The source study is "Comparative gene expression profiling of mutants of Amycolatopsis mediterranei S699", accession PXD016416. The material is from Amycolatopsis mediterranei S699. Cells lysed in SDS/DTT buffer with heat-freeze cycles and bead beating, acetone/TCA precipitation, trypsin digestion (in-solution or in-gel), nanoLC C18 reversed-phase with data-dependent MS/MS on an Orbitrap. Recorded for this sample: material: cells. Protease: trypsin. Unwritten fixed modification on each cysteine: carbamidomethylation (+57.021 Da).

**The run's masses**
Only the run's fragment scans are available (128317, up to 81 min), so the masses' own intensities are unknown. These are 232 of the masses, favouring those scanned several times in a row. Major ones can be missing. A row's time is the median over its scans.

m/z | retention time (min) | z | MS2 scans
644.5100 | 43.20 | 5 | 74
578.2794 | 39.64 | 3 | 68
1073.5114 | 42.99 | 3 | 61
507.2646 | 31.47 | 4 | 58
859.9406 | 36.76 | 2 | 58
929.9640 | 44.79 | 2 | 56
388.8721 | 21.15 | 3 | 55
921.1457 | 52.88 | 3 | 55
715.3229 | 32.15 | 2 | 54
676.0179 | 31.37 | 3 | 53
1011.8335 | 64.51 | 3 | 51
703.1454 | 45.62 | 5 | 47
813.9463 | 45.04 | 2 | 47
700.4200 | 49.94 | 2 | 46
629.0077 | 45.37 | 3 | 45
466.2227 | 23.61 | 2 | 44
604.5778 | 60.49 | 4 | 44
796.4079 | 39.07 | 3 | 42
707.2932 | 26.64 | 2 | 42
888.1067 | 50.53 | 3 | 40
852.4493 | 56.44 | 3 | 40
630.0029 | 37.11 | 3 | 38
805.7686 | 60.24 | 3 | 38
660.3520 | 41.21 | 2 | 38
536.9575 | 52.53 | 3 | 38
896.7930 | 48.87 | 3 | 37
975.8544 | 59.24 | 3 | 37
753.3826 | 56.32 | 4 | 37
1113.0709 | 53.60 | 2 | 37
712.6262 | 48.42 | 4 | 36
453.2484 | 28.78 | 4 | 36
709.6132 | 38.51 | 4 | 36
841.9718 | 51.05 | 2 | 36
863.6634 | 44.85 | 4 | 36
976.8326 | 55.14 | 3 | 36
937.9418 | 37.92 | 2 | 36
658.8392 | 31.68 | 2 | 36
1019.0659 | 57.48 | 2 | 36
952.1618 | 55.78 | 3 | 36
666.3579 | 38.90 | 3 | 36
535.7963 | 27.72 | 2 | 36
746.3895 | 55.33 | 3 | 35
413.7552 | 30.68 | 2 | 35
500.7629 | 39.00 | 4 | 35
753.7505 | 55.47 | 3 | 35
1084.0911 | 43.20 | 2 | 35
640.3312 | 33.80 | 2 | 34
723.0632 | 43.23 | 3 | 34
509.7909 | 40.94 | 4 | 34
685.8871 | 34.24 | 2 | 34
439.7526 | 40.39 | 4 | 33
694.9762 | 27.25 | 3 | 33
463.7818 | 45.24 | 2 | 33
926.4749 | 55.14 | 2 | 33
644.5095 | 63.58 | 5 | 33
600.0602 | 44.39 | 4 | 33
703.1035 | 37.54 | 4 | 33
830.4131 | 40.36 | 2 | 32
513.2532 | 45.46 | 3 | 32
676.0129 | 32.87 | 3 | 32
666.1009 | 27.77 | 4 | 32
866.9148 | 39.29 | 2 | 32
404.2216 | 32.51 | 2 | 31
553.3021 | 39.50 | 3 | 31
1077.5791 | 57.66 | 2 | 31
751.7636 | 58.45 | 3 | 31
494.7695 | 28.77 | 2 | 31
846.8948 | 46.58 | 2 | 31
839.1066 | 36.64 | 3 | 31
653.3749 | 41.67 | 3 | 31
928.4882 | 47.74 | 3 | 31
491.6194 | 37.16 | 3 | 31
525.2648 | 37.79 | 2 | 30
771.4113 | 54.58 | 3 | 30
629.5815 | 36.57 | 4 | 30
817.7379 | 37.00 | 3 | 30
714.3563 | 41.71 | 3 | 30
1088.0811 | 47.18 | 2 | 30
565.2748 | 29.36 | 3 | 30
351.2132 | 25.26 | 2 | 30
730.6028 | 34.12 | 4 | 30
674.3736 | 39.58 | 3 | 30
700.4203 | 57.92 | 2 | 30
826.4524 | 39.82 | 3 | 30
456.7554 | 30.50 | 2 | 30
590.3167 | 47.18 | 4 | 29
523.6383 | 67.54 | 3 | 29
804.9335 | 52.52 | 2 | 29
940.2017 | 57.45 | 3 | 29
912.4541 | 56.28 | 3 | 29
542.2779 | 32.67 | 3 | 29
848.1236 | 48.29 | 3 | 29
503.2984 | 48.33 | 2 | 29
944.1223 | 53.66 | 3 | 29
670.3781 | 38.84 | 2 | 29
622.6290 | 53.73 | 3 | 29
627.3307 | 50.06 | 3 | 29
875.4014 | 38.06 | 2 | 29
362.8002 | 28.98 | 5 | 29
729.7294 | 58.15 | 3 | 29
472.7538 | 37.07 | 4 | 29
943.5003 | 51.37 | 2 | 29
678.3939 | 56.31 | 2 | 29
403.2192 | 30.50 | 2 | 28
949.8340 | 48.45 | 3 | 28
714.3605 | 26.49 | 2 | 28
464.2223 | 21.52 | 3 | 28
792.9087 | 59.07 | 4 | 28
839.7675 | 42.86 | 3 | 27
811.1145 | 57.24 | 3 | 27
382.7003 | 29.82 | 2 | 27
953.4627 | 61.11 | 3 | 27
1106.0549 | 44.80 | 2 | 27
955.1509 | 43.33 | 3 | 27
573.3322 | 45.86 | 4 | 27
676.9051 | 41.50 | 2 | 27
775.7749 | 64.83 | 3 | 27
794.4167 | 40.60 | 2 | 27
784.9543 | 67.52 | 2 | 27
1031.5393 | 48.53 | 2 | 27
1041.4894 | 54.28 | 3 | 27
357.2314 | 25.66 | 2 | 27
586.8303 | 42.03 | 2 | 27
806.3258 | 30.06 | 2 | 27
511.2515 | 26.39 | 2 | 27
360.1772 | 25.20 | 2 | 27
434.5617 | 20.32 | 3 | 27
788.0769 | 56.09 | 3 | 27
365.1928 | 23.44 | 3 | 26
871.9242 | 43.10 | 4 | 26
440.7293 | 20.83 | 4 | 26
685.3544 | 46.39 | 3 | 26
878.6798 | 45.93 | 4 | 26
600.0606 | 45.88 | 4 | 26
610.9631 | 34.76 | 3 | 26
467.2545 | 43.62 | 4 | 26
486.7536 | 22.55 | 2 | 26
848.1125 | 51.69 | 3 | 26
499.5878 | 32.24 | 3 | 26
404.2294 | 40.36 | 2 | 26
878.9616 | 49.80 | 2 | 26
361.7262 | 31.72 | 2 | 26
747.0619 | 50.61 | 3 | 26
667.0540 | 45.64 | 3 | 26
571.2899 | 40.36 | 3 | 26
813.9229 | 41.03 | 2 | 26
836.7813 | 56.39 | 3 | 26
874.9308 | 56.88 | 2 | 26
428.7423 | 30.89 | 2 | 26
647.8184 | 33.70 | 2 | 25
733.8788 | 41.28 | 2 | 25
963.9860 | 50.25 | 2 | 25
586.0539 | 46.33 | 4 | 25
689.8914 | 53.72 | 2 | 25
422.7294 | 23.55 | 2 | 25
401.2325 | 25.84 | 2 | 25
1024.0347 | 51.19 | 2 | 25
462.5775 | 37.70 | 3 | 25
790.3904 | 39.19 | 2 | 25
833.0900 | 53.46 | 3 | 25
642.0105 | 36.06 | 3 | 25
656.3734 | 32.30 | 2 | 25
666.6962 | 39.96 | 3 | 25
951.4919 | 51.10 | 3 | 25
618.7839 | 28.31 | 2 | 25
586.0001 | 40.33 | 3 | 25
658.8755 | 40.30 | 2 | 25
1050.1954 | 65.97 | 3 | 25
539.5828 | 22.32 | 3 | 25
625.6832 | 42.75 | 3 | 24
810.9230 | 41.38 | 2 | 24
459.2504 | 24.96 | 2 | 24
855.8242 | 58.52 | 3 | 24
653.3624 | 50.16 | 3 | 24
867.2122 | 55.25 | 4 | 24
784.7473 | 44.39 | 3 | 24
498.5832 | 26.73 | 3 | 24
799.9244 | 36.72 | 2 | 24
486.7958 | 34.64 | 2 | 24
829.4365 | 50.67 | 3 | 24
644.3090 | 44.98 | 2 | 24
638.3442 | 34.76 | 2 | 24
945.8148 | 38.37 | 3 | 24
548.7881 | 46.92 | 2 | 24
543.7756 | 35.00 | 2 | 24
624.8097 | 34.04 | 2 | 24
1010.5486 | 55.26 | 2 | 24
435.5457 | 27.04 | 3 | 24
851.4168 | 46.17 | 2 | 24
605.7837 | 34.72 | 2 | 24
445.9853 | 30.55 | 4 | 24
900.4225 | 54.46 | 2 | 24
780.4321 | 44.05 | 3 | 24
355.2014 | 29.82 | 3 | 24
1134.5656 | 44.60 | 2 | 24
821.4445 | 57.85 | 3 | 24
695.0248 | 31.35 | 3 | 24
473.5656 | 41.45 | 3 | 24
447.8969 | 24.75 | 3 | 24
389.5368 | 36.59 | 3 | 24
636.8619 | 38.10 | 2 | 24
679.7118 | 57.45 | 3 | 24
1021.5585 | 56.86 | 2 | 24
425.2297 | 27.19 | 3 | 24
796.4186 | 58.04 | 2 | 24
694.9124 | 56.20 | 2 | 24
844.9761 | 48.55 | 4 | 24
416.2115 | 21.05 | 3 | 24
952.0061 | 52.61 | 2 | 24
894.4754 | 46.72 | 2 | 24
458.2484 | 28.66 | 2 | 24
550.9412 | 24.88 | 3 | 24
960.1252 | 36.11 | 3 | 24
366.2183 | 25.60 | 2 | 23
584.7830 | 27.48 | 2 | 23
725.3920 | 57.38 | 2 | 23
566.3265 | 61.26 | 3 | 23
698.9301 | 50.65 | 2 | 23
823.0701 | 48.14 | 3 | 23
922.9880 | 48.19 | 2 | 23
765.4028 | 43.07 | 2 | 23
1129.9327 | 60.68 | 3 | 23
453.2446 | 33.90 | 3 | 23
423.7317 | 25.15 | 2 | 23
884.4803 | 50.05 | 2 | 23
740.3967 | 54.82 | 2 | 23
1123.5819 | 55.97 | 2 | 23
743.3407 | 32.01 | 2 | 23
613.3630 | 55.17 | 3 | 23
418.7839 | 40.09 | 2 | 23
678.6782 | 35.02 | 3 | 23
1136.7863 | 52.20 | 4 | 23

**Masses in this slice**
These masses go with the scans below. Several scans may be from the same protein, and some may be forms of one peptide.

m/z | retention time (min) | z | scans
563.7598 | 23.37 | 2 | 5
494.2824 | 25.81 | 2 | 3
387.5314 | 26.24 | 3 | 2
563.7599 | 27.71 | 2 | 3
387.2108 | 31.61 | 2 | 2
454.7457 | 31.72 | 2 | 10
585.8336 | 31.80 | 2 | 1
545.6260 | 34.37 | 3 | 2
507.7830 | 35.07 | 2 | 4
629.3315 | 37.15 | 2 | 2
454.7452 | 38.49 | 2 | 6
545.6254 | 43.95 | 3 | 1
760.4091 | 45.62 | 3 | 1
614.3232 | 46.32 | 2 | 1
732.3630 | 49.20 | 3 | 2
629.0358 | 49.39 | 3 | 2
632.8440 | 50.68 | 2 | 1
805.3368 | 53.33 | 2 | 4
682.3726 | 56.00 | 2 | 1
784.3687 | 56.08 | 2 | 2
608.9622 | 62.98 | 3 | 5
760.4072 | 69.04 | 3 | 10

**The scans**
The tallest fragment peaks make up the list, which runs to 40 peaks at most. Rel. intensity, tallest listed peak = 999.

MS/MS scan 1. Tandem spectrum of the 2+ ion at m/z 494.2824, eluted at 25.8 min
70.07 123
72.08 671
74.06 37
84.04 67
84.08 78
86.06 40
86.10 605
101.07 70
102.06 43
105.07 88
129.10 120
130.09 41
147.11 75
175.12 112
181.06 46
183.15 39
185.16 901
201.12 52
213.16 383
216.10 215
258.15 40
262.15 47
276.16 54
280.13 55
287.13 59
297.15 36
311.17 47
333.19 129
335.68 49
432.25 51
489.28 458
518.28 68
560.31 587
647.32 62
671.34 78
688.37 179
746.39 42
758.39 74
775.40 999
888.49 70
Marked peaks: 72.08 Imm-V, 84.04 Imm-Q-NH3, 86.10 Imm-L/I, 101.07 Imm-Q, 175.12 y1, 185.16 a2, 201.12 int LS, 213.16 b2, 216.10 int SQ, 258.15 int VAS, 262.15 y2, 287.13 int SQA, 333.19 y3, 335.68 y7-H2O++, 432.25 y4, 489.28 y5, 560.31 y6, 671.34 y7-NH3, 688.37 y7, 775.40 y8, 888.49 y9
Putative IDs:
  VLSQAGVASR (confidence 0.99)
Protein: Pseudouridine synthase (RAM_30800, A0A9R0P1Q4)

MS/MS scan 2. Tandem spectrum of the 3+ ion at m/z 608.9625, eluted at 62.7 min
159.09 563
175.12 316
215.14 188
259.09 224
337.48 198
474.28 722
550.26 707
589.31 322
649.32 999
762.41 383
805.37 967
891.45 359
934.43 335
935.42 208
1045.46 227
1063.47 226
Marked peaks: 159.09 Imm-W, 175.12 y1, 259.09 int EE, 474.28 y3, 550.26 b4, 589.31 y4, 649.32 b5, 762.41 b6, 805.37 y6, 891.45 b7, 934.43 y7, 1045.46 y8-H2O, 1063.47 y8
Putative IDs:
  TRYEVLEESEDWLR (confidence 0.99)
Protein: Uncharacterized protein (RAM_21035, A0A9R0NXX5)

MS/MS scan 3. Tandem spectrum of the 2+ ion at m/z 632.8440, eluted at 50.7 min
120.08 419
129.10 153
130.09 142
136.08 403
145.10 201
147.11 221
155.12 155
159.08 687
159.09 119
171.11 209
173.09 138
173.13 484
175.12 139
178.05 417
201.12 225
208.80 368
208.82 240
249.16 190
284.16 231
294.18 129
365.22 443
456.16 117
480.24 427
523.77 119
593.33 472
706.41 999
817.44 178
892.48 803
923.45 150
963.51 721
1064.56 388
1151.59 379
Marked peaks: 120.08 Imm-F, 159.09 Imm-W, 173.13 a2, 175.12 y1, 201.12 b2, 480.24 b8-H2O++, 523.77 y8-H2O++, 706.41 y5, 892.48 y6, 1064.56 y8
Putative IDs:
  SIATWFDRLR (confidence 0.25)
  LEREARTYAR (confidence 0.05)
The evidence is split between these peptides.
Protein: NUDIX hydrolase (RAM_36525, A0A9R0UCH6), if the peptide is right

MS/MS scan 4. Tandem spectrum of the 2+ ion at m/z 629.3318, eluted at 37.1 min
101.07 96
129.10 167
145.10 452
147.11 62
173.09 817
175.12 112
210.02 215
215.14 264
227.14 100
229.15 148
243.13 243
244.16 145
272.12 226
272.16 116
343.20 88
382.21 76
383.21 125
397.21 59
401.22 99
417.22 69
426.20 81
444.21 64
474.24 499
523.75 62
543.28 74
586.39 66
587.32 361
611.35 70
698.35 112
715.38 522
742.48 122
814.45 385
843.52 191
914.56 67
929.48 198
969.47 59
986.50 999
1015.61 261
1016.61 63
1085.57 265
Marked peaks: 101.07 Imm-Q, 145.10 a2, 173.09 b2, 175.12 y1, 244.16 a3, 272.12 int VGD, 272.16 b3, 417.22 y3, 426.20 b5-H2O, 444.21 b5, 474.24 y4, 587.32 y5, 698.35 y6-NH3, 715.38 y6, 814.45 y7, 929.48 y8, 969.47 y9-NH3, 986.50 y9, 1085.57 y10
Putative IDs:
  TAVGDVQLGNQR (confidence 0.99)
Protein: Pseudouridine synthase (RAM_30800, A0A9R0P1Q4)
Probably mixed in: IETATGVTLKPK, 2+, precursor 629.37. Ions: 147.11 y1, 243.13 b2, 586.39 y5, 742.48 y7, 843.52 y8, 914.56 y9, 1015.61 y10

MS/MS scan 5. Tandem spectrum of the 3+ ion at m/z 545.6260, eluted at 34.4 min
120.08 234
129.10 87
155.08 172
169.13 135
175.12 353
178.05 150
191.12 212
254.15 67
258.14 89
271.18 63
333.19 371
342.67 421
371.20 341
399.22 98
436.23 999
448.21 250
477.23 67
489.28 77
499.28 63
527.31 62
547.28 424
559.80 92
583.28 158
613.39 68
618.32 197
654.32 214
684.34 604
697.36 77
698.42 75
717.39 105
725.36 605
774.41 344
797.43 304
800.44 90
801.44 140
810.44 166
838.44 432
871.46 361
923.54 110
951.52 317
Marked peaks: 120.08 b2-NH3++, 175.12 y1, 333.19 y3, 342.67 y6++, 371.20 b3, 399.22 y7++, 448.21 y4, 547.28 y5, 583.28 b5, 654.32 b6, 684.34 y6, 697.36 a7, 725.36 b7, 797.43 y7, 810.44 a8, 838.44 b8, 923.54 a9, 951.52 b9
Putative IDs:
  RVDPDAAIIHVDGTR (confidence 0.99)
Protein: Pseudouridine synthase (RAM_30800, A0A9R0P1Q4)

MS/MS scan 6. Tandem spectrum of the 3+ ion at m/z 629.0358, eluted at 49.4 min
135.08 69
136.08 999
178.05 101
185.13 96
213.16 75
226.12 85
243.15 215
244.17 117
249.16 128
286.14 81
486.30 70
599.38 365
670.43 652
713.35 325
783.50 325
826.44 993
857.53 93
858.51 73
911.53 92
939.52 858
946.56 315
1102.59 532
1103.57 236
Marked peaks: 136.08 Imm-Y, 185.13 int LA, 243.15 int NK, 244.17 y2, 486.30 y4, 599.38 y5, 670.43 y6, 713.35 b6, 783.50 y7, 826.44 b7, 911.53 a8, 939.52 b8, 946.56 y8, 1102.59 b9
Putative IDs:
  VNLRDDLIYLALNKPK (confidence 0.99)
Protein: Pseudouridine synthase (RAM_30800, A0A9R0P1Q4)

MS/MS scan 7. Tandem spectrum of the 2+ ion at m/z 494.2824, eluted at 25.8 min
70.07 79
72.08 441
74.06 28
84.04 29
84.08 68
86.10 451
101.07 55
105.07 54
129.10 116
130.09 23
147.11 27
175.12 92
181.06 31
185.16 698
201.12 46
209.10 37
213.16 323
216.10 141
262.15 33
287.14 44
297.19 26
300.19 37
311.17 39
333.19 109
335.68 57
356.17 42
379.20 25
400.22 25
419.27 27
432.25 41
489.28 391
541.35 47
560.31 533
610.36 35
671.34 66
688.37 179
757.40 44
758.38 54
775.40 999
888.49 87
Same precursor as scan 1 and at about the same time. Shared peaks include that scan's y2, y3, y4, y5, y6, y7, y8 and y9.
Marked peaks: 72.08 Imm-V, 84.04 Imm-Q-NH3, 86.10 Imm-L/I, 101.07 Imm-Q, 175.12 y1, 185.16 a2, 201.12 int LS, 213.16 b2, 216.10 int SQ, 262.15 y2, 287.14 int SQA, 300.19 b3, 333.19 y3, 335.68 y7-H2O++, 379.20 y8-H2O++, 400.22 int LSQA, 432.25 y4, 489.28 y5, 560.31 y6, 671.34 y7-NH3, 688.37 y7, 758.38 y8-NH3, 775.40 y8, 888.49 y9
Putative IDs:
  VLSQAGVASR (confidence 0.99)
Protein: Pseudouridine synthase (RAM_30800, A0A9R0P1Q4)

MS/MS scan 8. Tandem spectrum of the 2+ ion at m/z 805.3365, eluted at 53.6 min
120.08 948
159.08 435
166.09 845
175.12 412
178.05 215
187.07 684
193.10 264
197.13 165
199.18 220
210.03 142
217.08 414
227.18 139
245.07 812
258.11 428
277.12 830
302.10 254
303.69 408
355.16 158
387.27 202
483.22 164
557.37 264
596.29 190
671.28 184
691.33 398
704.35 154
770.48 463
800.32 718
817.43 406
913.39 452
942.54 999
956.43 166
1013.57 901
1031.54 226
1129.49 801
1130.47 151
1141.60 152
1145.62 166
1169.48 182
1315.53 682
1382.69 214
Marked peaks: 120.08 Imm-F, 159.08 a2, 166.09 y1, 187.07 b2, 217.08 int TD, 245.07 int DE, 258.11 b3, 277.12 y2-H2O, 302.10 int DAD, 671.28 b6, 800.32 b7, 913.39 b8, 1129.49 b10, 1315.53 b12
Putative IDs:
  ADAFEHELTDADEF (confidence 0.99)
Protein: Uncharacterized protein (RAM_21035, A0A9R0NXX5)

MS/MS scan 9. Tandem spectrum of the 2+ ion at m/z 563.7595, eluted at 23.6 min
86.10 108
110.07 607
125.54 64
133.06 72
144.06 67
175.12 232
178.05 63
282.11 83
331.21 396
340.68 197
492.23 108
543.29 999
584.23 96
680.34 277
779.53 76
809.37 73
Marked peaks: 110.07 Imm-H, 144.06 b1, 175.12 y1, 331.21 y3, 340.68 y6++, 492.23 y9++, 543.29 y5, 584.23 b5, 680.34 y6
Putative IDs:
  (ac)-TSSEHPDGVR (confidence 0.99)
Protein: Pseudouridine synthase (RAM_30800, A0A9R0P1Q4)

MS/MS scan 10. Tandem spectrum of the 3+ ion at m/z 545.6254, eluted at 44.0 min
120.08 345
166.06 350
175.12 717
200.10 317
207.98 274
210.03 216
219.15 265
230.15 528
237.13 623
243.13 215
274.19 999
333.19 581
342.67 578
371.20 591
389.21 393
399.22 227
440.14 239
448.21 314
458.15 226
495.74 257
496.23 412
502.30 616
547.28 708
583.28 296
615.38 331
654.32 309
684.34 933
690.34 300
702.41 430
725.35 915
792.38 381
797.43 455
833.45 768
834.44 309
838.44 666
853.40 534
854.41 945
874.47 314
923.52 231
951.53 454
The same precursor as scan 5, but 10 min later. Recurring here: that scan's y1, y3, y4, y5, y6, y6++, y7 and y7++.
Marked peaks: 175.12 y1, 237.13 int HV, 333.19 y3, 342.67 y6++, 371.20 b3, 399.22 y7++, 448.21 y4, 547.28 y5, 583.28 b5, 654.32 b6, 684.34 y6, 725.35 b7, 797.43 y7, 838.44 b8, 923.52 a9, 951.53 b9
Putative IDs:
  RVDPDAAIIHVDGTR (confidence 0.99)
Protein: Pseudouridine synthase (RAM_30800, A0A9R0P1Q4)

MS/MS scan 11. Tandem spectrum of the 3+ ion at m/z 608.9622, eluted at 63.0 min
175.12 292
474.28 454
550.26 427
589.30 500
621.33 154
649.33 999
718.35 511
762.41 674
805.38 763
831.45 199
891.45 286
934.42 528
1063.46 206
The same precursor as scan 2 and at about the same time. Shared peaks include scan 2's b6, b7, y1, y3, y4, y6, y7 and y8.
Marked peaks: 175.12 y1, 474.28 y3, 550.26 b4, 589.30 y4, 621.33 a5, 649.33 b5, 718.35 y5, 762.41 b6, 805.38 y6, 891.45 b7, 934.42 y7, 1063.46 y8
Putative IDs:
  TRYEVLEESEDWLR (confidence 0.99)
Protein: Uncharacterized protein (RAM_21035, A0A9R0NXX5)

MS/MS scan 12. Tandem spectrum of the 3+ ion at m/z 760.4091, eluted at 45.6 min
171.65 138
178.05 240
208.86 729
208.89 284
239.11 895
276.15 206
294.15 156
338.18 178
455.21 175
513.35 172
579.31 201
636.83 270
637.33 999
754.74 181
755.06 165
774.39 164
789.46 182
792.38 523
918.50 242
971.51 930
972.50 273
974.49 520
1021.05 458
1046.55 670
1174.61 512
Marked peaks: 239.11 b2, 338.18 b3, 455.21 int PLED, 513.35 y4, 579.31 y9-NH3++, 754.74 precursor-NH3+++, 774.39 b7-H2O, 789.46 y6, 792.38 b7, 918.50 y7, 971.51 y16++, 974.49 b9-H2O, 1021.05 y17++, 1046.55 y8, 1174.61 y9
Putative IDs:
  HTVPLEDLSIQQEFERPLK (confidence 0.90)
Protein: Uncharacterized protein (RAM_21035, A0A9R0NXX5)

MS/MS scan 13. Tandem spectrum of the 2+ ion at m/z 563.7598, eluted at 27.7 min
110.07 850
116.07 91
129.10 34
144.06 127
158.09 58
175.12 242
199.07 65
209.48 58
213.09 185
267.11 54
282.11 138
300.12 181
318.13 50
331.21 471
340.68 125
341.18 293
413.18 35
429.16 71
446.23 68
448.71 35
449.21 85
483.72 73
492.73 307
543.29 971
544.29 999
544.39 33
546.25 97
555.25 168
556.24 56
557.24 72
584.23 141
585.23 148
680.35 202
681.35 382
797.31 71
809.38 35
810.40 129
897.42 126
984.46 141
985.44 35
The same precursor as scan 9, but 4 min later. The peaks in common include scan 9's b1, b5, y1, y3, y5, y6 and y6++.
Marked peaks: 110.07 Imm-H, 116.07 a1, 144.06 b1, 158.09 y1-NH3, 175.12 y1, 213.09 b2-H2O, 267.11 int EH, 300.12 b3-H2O, 318.13 b3, 331.21 y3, 340.68 y6++, 429.16 b4-H2O, 446.23 y4, 448.71 y8++, 483.72 y9-NH3++, 543.29 y5, 555.25 precursor-NH3++, 584.23 b5, 680.35 y6, 809.38 y7
Putative IDs:
  (ac)-TSSEHPDGVR (confidence 0.99)
Protein: Pseudouridine synthase (RAM_30800, A0A9R0P1Q4)

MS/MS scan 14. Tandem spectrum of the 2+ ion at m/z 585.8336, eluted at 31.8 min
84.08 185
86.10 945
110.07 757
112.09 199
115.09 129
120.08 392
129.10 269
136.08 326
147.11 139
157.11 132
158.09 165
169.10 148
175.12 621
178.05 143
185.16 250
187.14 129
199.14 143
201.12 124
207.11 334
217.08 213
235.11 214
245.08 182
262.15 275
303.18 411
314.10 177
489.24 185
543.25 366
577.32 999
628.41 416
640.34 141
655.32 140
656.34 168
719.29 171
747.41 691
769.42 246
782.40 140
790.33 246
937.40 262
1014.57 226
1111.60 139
Marked peaks: 86.10 Imm-L/I, 112.09 Imm-R-NH3, 157.11 y1-H2O, 158.09 y1-NH3, 175.12 y1, 303.18 y3, 543.25 b5, 577.32 precursor-NH3++, 628.41 y6, 656.34 b6, 769.42 b7, 1014.57 y10
Putative IDs:
  RAAEDLIVAGR (confidence 0.99)
Protein: Pseudouridine synthase (RAM_30800, A0A9R0P1Q4)
Probably mixed in: YAFADDADGAR, 2+, precursor 586.25. Ions: 235.11 b2, 489.24 y5, 719.29 y7, 790.33 y8, 937.40 y9

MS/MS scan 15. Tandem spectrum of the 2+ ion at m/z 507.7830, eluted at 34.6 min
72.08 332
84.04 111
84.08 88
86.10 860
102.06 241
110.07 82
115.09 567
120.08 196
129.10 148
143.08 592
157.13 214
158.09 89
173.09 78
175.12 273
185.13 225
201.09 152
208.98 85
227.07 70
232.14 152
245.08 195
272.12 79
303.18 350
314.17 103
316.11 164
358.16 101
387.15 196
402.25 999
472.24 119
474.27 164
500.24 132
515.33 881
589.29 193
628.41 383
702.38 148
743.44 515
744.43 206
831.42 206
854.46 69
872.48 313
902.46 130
Compared with scan 14, this peptide measures about 156.10 Da lighter. Shared peaks include that scan's y1, y3 and y6. Shifted by that mass: scan 14's b5 to 387.15 (b4 here), b6 to 500.24 (b5 here).
Marked peaks: 72.08 Imm-V, 84.04 Imm-E-H2O, 86.10 Imm-L/I, 102.06 Imm-E, 115.09 a2, 143.08 b2, 158.09 y1-NH3, 173.09 int AE-CO, 175.12 y1, 201.09 int AE, 227.07 int ED-H2O, 232.14 y2, 245.08 int ED, 272.12 b3, 303.18 y3, 316.11 int AED, 358.16 int EDL, 387.15 b4, 402.25 y4, 472.24 a5, 500.24 b5, 515.33 y5, 628.41 y6, 743.44 y7, 854.46 y8-H2O, 872.48 y8
Putative IDs:
  AAEDLIVAGR (confidence 0.99)
Protein: Pseudouridine synthase (RAM_30800, A0A9R0P1Q4)
Probably mixed in: LAEIDGIER, 2+, precursor 508.27. Ions: 185.13 b2, 314.17 b3, 474.27 y4, 589.29 y5, 702.38 y6, 831.42 y7, 902.46 y8

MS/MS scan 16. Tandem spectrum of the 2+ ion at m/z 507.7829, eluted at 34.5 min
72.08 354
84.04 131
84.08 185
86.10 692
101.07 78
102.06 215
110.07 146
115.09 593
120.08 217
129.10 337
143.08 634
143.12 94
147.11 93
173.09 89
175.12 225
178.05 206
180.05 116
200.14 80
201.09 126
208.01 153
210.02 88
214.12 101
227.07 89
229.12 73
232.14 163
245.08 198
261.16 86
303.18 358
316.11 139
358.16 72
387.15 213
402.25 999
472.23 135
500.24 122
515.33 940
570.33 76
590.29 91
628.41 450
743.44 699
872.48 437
Same precursor as scan 15 and at about the same time. The peaks in common include scan 15's y1, y2, y3, y4, y5, y6, y7 and y8.
Marked peaks: 72.08 Imm-V, 84.04 Imm-E-H2O, 86.10 Imm-L/I, 102.06 Imm-E, 115.09 a2, 143.08 b2, 173.09 int AE-CO, 175.12 y1, 201.09 int AE, 227.07 int ED-H2O, 229.12 int DL, 232.14 y2, 245.08 int ED, 303.18 y3, 316.11 int AED, 358.16 int EDL, 387.15 b4, 402.25 y4, 500.24 b5, 515.33 y5, 628.41 y6, 743.44 y7, 872.48 y8
Putative IDs:
  AAEDLIVAGR (confidence 0.99)
Protein: Pseudouridine synthase (RAM_30800, A0A9R0P1Q4)

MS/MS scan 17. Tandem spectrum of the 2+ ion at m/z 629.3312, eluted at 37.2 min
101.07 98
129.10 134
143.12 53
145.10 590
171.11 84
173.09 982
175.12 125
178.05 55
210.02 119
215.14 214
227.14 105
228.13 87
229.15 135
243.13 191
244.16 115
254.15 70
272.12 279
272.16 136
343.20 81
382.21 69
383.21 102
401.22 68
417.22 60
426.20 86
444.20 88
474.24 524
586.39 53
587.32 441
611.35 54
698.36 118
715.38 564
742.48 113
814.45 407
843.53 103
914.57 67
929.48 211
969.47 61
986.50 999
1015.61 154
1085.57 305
Same precursor as scan 4 and at about the same time. The peaks in common include scan 4's y3, y4, y5, y6, y7, y8, y9 and y10.
Marked peaks: 101.07 Imm-Q, 143.12 int AV-CO, 145.10 a2, 171.11 int AV, 173.09 b2, 175.12 y1, 228.13 int VQ, 244.16 a3, 254.15 b3-H2O, 272.12 int VGD, 272.16 b3, 417.22 y3, 426.20 b5-H2O, 444.20 b5, 474.24 y4, 587.32 y5, 698.36 y6-NH3, 715.38 y6, 814.45 y7, 929.48 y8, 969.47 y9-NH3, 986.50 y9, 1085.57 y10
Putative IDs:
  TAVGDVQLGNQR (confidence 0.99)
Protein: Pseudouridine synthase (RAM_30800, A0A9R0P1Q4)
Probably mixed in: IETATGVTLKPK, 2+, precursor 629.37. Ions: 243.13 b2, 586.39 y5, 742.48 y7, 914.57 y9, 1015.61 y10

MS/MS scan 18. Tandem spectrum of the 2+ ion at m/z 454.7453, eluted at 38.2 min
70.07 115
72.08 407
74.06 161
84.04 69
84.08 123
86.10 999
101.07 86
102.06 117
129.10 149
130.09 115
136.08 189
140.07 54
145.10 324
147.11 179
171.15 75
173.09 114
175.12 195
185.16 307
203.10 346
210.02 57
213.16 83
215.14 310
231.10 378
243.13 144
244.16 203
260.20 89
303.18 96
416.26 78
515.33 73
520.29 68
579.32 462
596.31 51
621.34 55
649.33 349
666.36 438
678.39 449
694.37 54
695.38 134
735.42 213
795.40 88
Marked peaks: 84.04 Imm-E-H2O, 86.10 Imm-L/I, 102.06 Imm-E, 136.08 Imm-Y, 175.12 y1, 215.14 a2, 243.13 b2, 303.18 y3, 416.26 y4, 579.32 y5, 649.33 y6-NH3, 666.36 y6, 795.40 y7
Putative IDs:
  LESYLAGR (confidence 0.90)

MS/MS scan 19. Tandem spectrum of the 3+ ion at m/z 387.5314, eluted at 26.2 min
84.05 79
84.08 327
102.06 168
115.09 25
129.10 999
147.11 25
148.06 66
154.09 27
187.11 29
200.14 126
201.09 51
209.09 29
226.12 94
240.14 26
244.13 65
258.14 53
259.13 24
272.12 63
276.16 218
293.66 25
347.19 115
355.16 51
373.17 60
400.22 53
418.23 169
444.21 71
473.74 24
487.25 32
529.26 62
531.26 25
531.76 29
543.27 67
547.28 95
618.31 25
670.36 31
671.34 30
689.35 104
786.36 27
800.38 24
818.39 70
Marked peaks: none
Putative IDs: no confident match

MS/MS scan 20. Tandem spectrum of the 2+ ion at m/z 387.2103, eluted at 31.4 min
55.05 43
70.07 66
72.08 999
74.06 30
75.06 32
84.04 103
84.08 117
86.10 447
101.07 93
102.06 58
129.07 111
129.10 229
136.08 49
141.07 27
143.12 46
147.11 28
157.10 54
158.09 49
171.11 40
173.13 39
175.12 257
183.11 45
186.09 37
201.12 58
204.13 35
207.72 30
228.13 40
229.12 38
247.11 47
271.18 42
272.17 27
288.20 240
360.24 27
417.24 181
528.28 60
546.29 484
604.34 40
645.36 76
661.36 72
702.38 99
Marked peaks: 72.08 Imm-V, 84.04 Imm-E-H2O, 86.10 Imm-L/I, 101.07 a2, 102.06 Imm-E, 129.07 b2, 129.10 int GV-CO, 157.10 int GV, 158.09 y1-NH3, 175.12 y1, 228.13 b3, 271.18 y2-NH3, 288.20 y2, 417.24 y3, 528.28 y4-H2O, 546.29 y4, 645.36 y5, 702.38 y6
Putative IDs:
  AGVEEIR (confidence 0.99)
Protein: Uncharacterized protein (RAM_45880, A0A9R0P7A6)

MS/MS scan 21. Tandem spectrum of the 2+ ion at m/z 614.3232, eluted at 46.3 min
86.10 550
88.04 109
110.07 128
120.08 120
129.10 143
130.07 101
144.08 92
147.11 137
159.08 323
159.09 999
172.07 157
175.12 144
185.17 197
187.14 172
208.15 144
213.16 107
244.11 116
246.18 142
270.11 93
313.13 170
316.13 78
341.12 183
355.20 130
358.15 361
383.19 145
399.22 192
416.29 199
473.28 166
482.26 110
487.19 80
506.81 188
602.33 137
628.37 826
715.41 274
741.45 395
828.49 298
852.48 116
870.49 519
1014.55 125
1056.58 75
Marked peaks: 86.10 Imm-L/I, 88.04 Imm-D, 129.10 y1-H2O, 144.08 a2, 147.11 y1, 159.09 Imm-W, 172.07 b2, 185.17 int IV-CO, 213.16 int IV, 244.11 int GW, 246.18 y2, 270.11 int PDG, 316.13 int WE, 341.12 b3-NH3, 358.15 b3, 383.19 int LPDG, 416.29 y4, 482.26 int PDGIV, 487.19 b4, 628.37 y6, 741.45 y7, 852.48 y8-H2O, 870.49 y8, 1056.58 y9
Putative IDs:
  NGWELPDGIVK (confidence 0.99)
Protein: Pseudouridine synthase (RAM_30800, A0A9R0P1Q4)

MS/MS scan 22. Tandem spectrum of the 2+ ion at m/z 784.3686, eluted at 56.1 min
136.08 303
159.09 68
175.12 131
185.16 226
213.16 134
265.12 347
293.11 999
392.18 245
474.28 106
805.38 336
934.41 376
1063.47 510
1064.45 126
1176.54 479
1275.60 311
Compared with scan 11, the neutral mass is about 257.14 Da lighter. Shared peaks include scan 11's y1, y3, y6, y7 and y8. Shifted by that mass: that scan's b4 to 293.11 (b2 here), b5 to 392.18 (b3 here).
Marked peaks: 136.08 Imm-Y, 159.09 Imm-W, 175.12 y1, 185.16 int VL-CO, 213.16 int VL, 265.12 a2, 293.11 b2, 392.18 b3, 474.28 y3, 805.38 y6, 934.41 y7, 1063.47 y8, 1176.54 y9
Putative IDs:
  YEVLEESEDWLR (confidence 0.99)
Protein: Uncharacterized protein (RAM_21035, A0A9R0NXX5)

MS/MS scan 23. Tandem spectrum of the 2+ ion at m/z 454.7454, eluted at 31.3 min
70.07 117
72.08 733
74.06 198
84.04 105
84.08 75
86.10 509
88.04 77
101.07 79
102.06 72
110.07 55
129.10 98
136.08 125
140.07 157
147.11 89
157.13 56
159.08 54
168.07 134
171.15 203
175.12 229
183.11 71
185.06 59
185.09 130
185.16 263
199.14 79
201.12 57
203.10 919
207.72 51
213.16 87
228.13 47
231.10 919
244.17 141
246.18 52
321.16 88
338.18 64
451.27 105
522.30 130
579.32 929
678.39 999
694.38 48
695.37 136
Marked peaks: 72.08 Imm-V, 74.06 a1, 84.04 Imm-E-H2O, 86.10 Imm-L/I, 102.06 Imm-E, 136.08 Imm-Y, 175.12 y1, 203.10 a2, 228.13 int VGA, 231.10 b2, 321.16 y2-NH3, 338.18 y2, 451.27 y3, 522.30 y4, 579.32 y5, 678.39 y6
Putative IDs:
  TEVGALYR (confidence 0.99)
Protein: Pseudouridine synthase (RAM_30800, A0A9R0P1Q4)

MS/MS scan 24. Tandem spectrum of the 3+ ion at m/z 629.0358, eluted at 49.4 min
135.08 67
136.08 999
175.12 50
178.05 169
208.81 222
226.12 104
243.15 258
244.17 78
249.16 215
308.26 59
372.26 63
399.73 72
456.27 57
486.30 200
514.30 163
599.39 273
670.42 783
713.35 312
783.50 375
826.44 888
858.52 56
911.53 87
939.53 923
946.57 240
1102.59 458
Same precursor as scan 6 and at about the same time. Recurring here: scan 6's b8, b9, y2, y4, y5, y6, y7 and y8.
Marked peaks: 136.08 Imm-Y, 243.15 int NK, 244.17 y2, 372.26 y3, 486.30 y4, 599.39 y5, 670.42 y6, 713.35 b6, 783.50 y7, 826.44 b7, 911.53 a8, 939.53 b8, 946.57 y8, 1102.59 b9
Putative IDs:
  VNLRDDLIYLALNKPK (confidence 0.99)
Protein: Pseudouridine synthase (RAM_30800, A0A9R0P1Q4)

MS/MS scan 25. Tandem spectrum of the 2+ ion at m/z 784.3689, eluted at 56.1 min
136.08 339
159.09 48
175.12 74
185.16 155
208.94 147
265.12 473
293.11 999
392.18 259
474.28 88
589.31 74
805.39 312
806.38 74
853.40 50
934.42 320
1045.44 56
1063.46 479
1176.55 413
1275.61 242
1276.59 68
Same precursor as scan 22 and at about the same time. Shared peaks include scan 22's b2, b3, y1, y3, y6, y7, y8 and y9.
Marked peaks: 136.08 Imm-Y, 159.09 Imm-W, 175.12 y1, 265.12 a2, 293.11 b2, 392.18 b3, 474.28 y3, 589.31 y4, 805.39 y6, 934.42 y7, 1063.46 y8, 1176.55 y9, 1275.61 y10
Putative IDs:
  YEVLEESEDWLR (confidence 0.99)
Protein: Uncharacterized protein (RAM_21035, A0A9R0NXX5)

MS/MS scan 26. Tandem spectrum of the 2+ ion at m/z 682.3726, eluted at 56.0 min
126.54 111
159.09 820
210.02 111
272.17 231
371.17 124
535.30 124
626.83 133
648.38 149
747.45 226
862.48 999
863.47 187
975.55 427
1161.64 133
Marked peaks: 159.09 Imm-W, 371.17 b3-H2O, 535.30 y4, 648.38 y5, 747.45 y6, 862.48 y7, 975.55 y8, 1161.64 y9
Putative IDs:
  TTWIDVINFVR (confidence 0.99)
Protein: Uncharacterized protein (RAM_21035, A0A9R0NXX5)

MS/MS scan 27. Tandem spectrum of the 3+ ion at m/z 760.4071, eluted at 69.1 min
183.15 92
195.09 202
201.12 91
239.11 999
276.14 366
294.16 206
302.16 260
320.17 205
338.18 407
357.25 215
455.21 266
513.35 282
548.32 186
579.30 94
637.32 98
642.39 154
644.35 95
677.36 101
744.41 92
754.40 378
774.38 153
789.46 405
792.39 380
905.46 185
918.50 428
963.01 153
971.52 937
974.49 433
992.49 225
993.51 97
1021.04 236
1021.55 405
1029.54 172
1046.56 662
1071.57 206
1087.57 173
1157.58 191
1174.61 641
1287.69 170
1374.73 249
The same precursor as scan 12, but 23 min later. Recurring here: that scan's b7, y4, y6, y7, y8, y9, y16++ and y17++.
Marked peaks: 201.12 int TV, 239.11 b2, 320.17 b3-H2O, 338.18 b3, 357.25 y3, 455.21 int PLED, 513.35 y4, 548.32 b5, 579.30 y9-NH3++, 642.39 y5, 644.35 y10++, 677.36 b6, 744.41 y12++, 754.40 precursor-H2O+++, 774.38 b7-H2O, 789.46 y6, 792.39 b7, 905.46 b8, 918.50 y7, 963.01 y16-NH3++, 971.52 y16++, 974.49 b9-H2O, 992.49 b9, 1021.04 y17++, 1021.55 y17++ isotope, 1029.54 y8-NH3, 1046.56 y8, 1071.57 y18++, 1087.57 b10-H2O, 1157.58 y9-NH3, 1174.61 y9, 1287.69 y10, 1374.73 y11
Putative IDs:
  HTVPLEDLSIQQEFERPLK (confidence 0.99)
Protein: Uncharacterized protein (RAM_21035, A0A9R0NXX5)

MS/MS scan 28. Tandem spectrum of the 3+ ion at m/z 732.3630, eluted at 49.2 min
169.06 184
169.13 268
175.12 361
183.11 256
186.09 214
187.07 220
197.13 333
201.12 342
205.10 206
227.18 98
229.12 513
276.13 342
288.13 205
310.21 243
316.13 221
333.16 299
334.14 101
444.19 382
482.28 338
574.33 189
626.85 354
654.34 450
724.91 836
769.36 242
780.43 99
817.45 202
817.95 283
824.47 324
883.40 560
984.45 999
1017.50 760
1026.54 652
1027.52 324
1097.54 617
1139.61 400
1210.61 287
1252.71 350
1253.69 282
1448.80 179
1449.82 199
Marked peaks: 175.12 y1, 201.12 a2, 229.12 b2, 482.28 y4, 654.34 y6, 769.36 y7, 883.40 y8, 984.45 y9, 1097.54 y10, 1210.61 y11
Putative IDs:
  LDENTEGLLLLTNDGDLGHR (confidence 0.90)
Protein: Pseudouridine synthase (RAM_30800, A0A9R0P1Q4)

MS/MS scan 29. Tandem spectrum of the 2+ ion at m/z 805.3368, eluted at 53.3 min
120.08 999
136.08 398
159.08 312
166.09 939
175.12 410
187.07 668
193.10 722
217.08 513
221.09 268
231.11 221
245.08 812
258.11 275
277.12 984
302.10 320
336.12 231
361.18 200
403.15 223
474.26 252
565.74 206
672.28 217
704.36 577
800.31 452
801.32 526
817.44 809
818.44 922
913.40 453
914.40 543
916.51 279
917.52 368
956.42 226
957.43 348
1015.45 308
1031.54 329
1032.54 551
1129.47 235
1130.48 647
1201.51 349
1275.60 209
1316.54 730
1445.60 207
The same precursor as scan 8 and at about the same time. The peaks in common include scan 8's b2, b3, b7, b8, b10 and y1.
Marked peaks: 120.08 Imm-F, 159.08 a2, 166.09 y1, 187.07 b2, 258.11 b3, 277.12 y2-H2O, 302.10 int DAD, 403.15 int TDAD, 800.31 b7, 913.40 b8, 1129.47 b10
Putative IDs:
  ADAFEHELTDADEF (confidence 0.90)
Protein: Uncharacterized protein (RAM_21035, A0A9R0NXX5)
Probably mixed in: GYDDQDVLTELADR, 2+, precursor 805.37. Ions: 175.12 y1, 221.09 b2, 336.12 b3, 361.18 y3, 474.26 y4, 704.36 y6, 817.44 y7, 1031.54 y9

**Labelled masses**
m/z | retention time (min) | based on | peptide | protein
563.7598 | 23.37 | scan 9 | (ac)-TSSEHPDGVR | Pseudouridine synthase (A0A9R0P1Q4)
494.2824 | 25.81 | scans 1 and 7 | VLSQAGVASR | Pseudouridine synthase (A0A9R0P1Q4)
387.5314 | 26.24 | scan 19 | unlabelled | -
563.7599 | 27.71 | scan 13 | (ac)-TSSEHPDGVR | Pseudouridine synthase (A0A9R0P1Q4)
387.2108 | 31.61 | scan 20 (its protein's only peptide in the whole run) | AGVEEIR | Uncharacterized protein (A0A9R0P7A6) (rests on one peptide)
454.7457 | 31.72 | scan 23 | TEVGALYR | Pseudouridine synthase (A0A9R0P1Q4)
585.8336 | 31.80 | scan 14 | RAAEDLIVAGR | Pseudouridine synthase (A0A9R0P1Q4)
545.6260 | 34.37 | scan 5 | RVDPDAAIIHVDGTR | Pseudouridine synthase (A0A9R0P1Q4)
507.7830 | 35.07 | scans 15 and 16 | AAEDLIVAGR | Pseudouridine synthase (A0A9R0P1Q4)
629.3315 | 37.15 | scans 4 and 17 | TAVGDVQLGNQR | Pseudouridine synthase (A0A9R0P1Q4)
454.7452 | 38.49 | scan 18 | LESYLAGR | -
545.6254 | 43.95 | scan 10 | RVDPDAAIIHVDGTR | Pseudouridine synthase (A0A9R0P1Q4)
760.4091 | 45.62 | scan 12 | HTVPLEDLSIQQEFERPLK | Uncharacterized protein (A0A9R0NXX5)
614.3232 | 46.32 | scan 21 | NGWELPDGIVK | Pseudouridine synthase (A0A9R0P1Q4)
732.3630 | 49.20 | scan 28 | LDENTEGLLLLTNDGDLGHR | Pseudouridine synthase (A0A9R0P1Q4)
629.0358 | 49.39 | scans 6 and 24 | VNLRDDLIYLALNKPK | Pseudouridine synthase (A0A9R0P1Q4)
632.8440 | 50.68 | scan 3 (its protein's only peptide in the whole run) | SIATWFDRLR (only a guess) | NUDIX hydrolase (A0A9R0UCH6), if the peptide is right (rests on one peptide)
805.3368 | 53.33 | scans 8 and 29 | ADAFEHELTDADEF | Uncharacterized protein (A0A9R0NXX5)
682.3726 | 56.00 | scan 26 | TTWIDVINFVR | Uncharacterized protein (A0A9R0NXX5)
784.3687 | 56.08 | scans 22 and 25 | YEVLEESEDWLR | Uncharacterized protein (A0A9R0NXX5)
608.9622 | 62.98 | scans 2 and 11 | TRYEVLEESEDWLR | Uncharacterized protein (A0A9R0NXX5)
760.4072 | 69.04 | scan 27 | HTVPLEDLSIQQEFERPLK | Uncharacterized protein (A0A9R0NXX5)

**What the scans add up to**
- Scans 1, 4, 5, 6, 7, 9, 10, 13, 14, 15, 16, 17, 21, 23, 24 and 28: 10 peptides of Pseudouridine synthase (RAM_30800, A0A9R0P1Q4). These scans cover residues 2-11, 15-35, 49-79, 114-133, 163-173, 218-229 and 239-246 of its 250 residues.
- Scans 2, 8, 11, 12, 22, 25, 26, 27 and 29: 5 peptides of Uncharacterized protein (RAM_21035, A0A9R0NXX5). These scans cover residues 2-26, 93-111 and 117-130 of its 130 residues.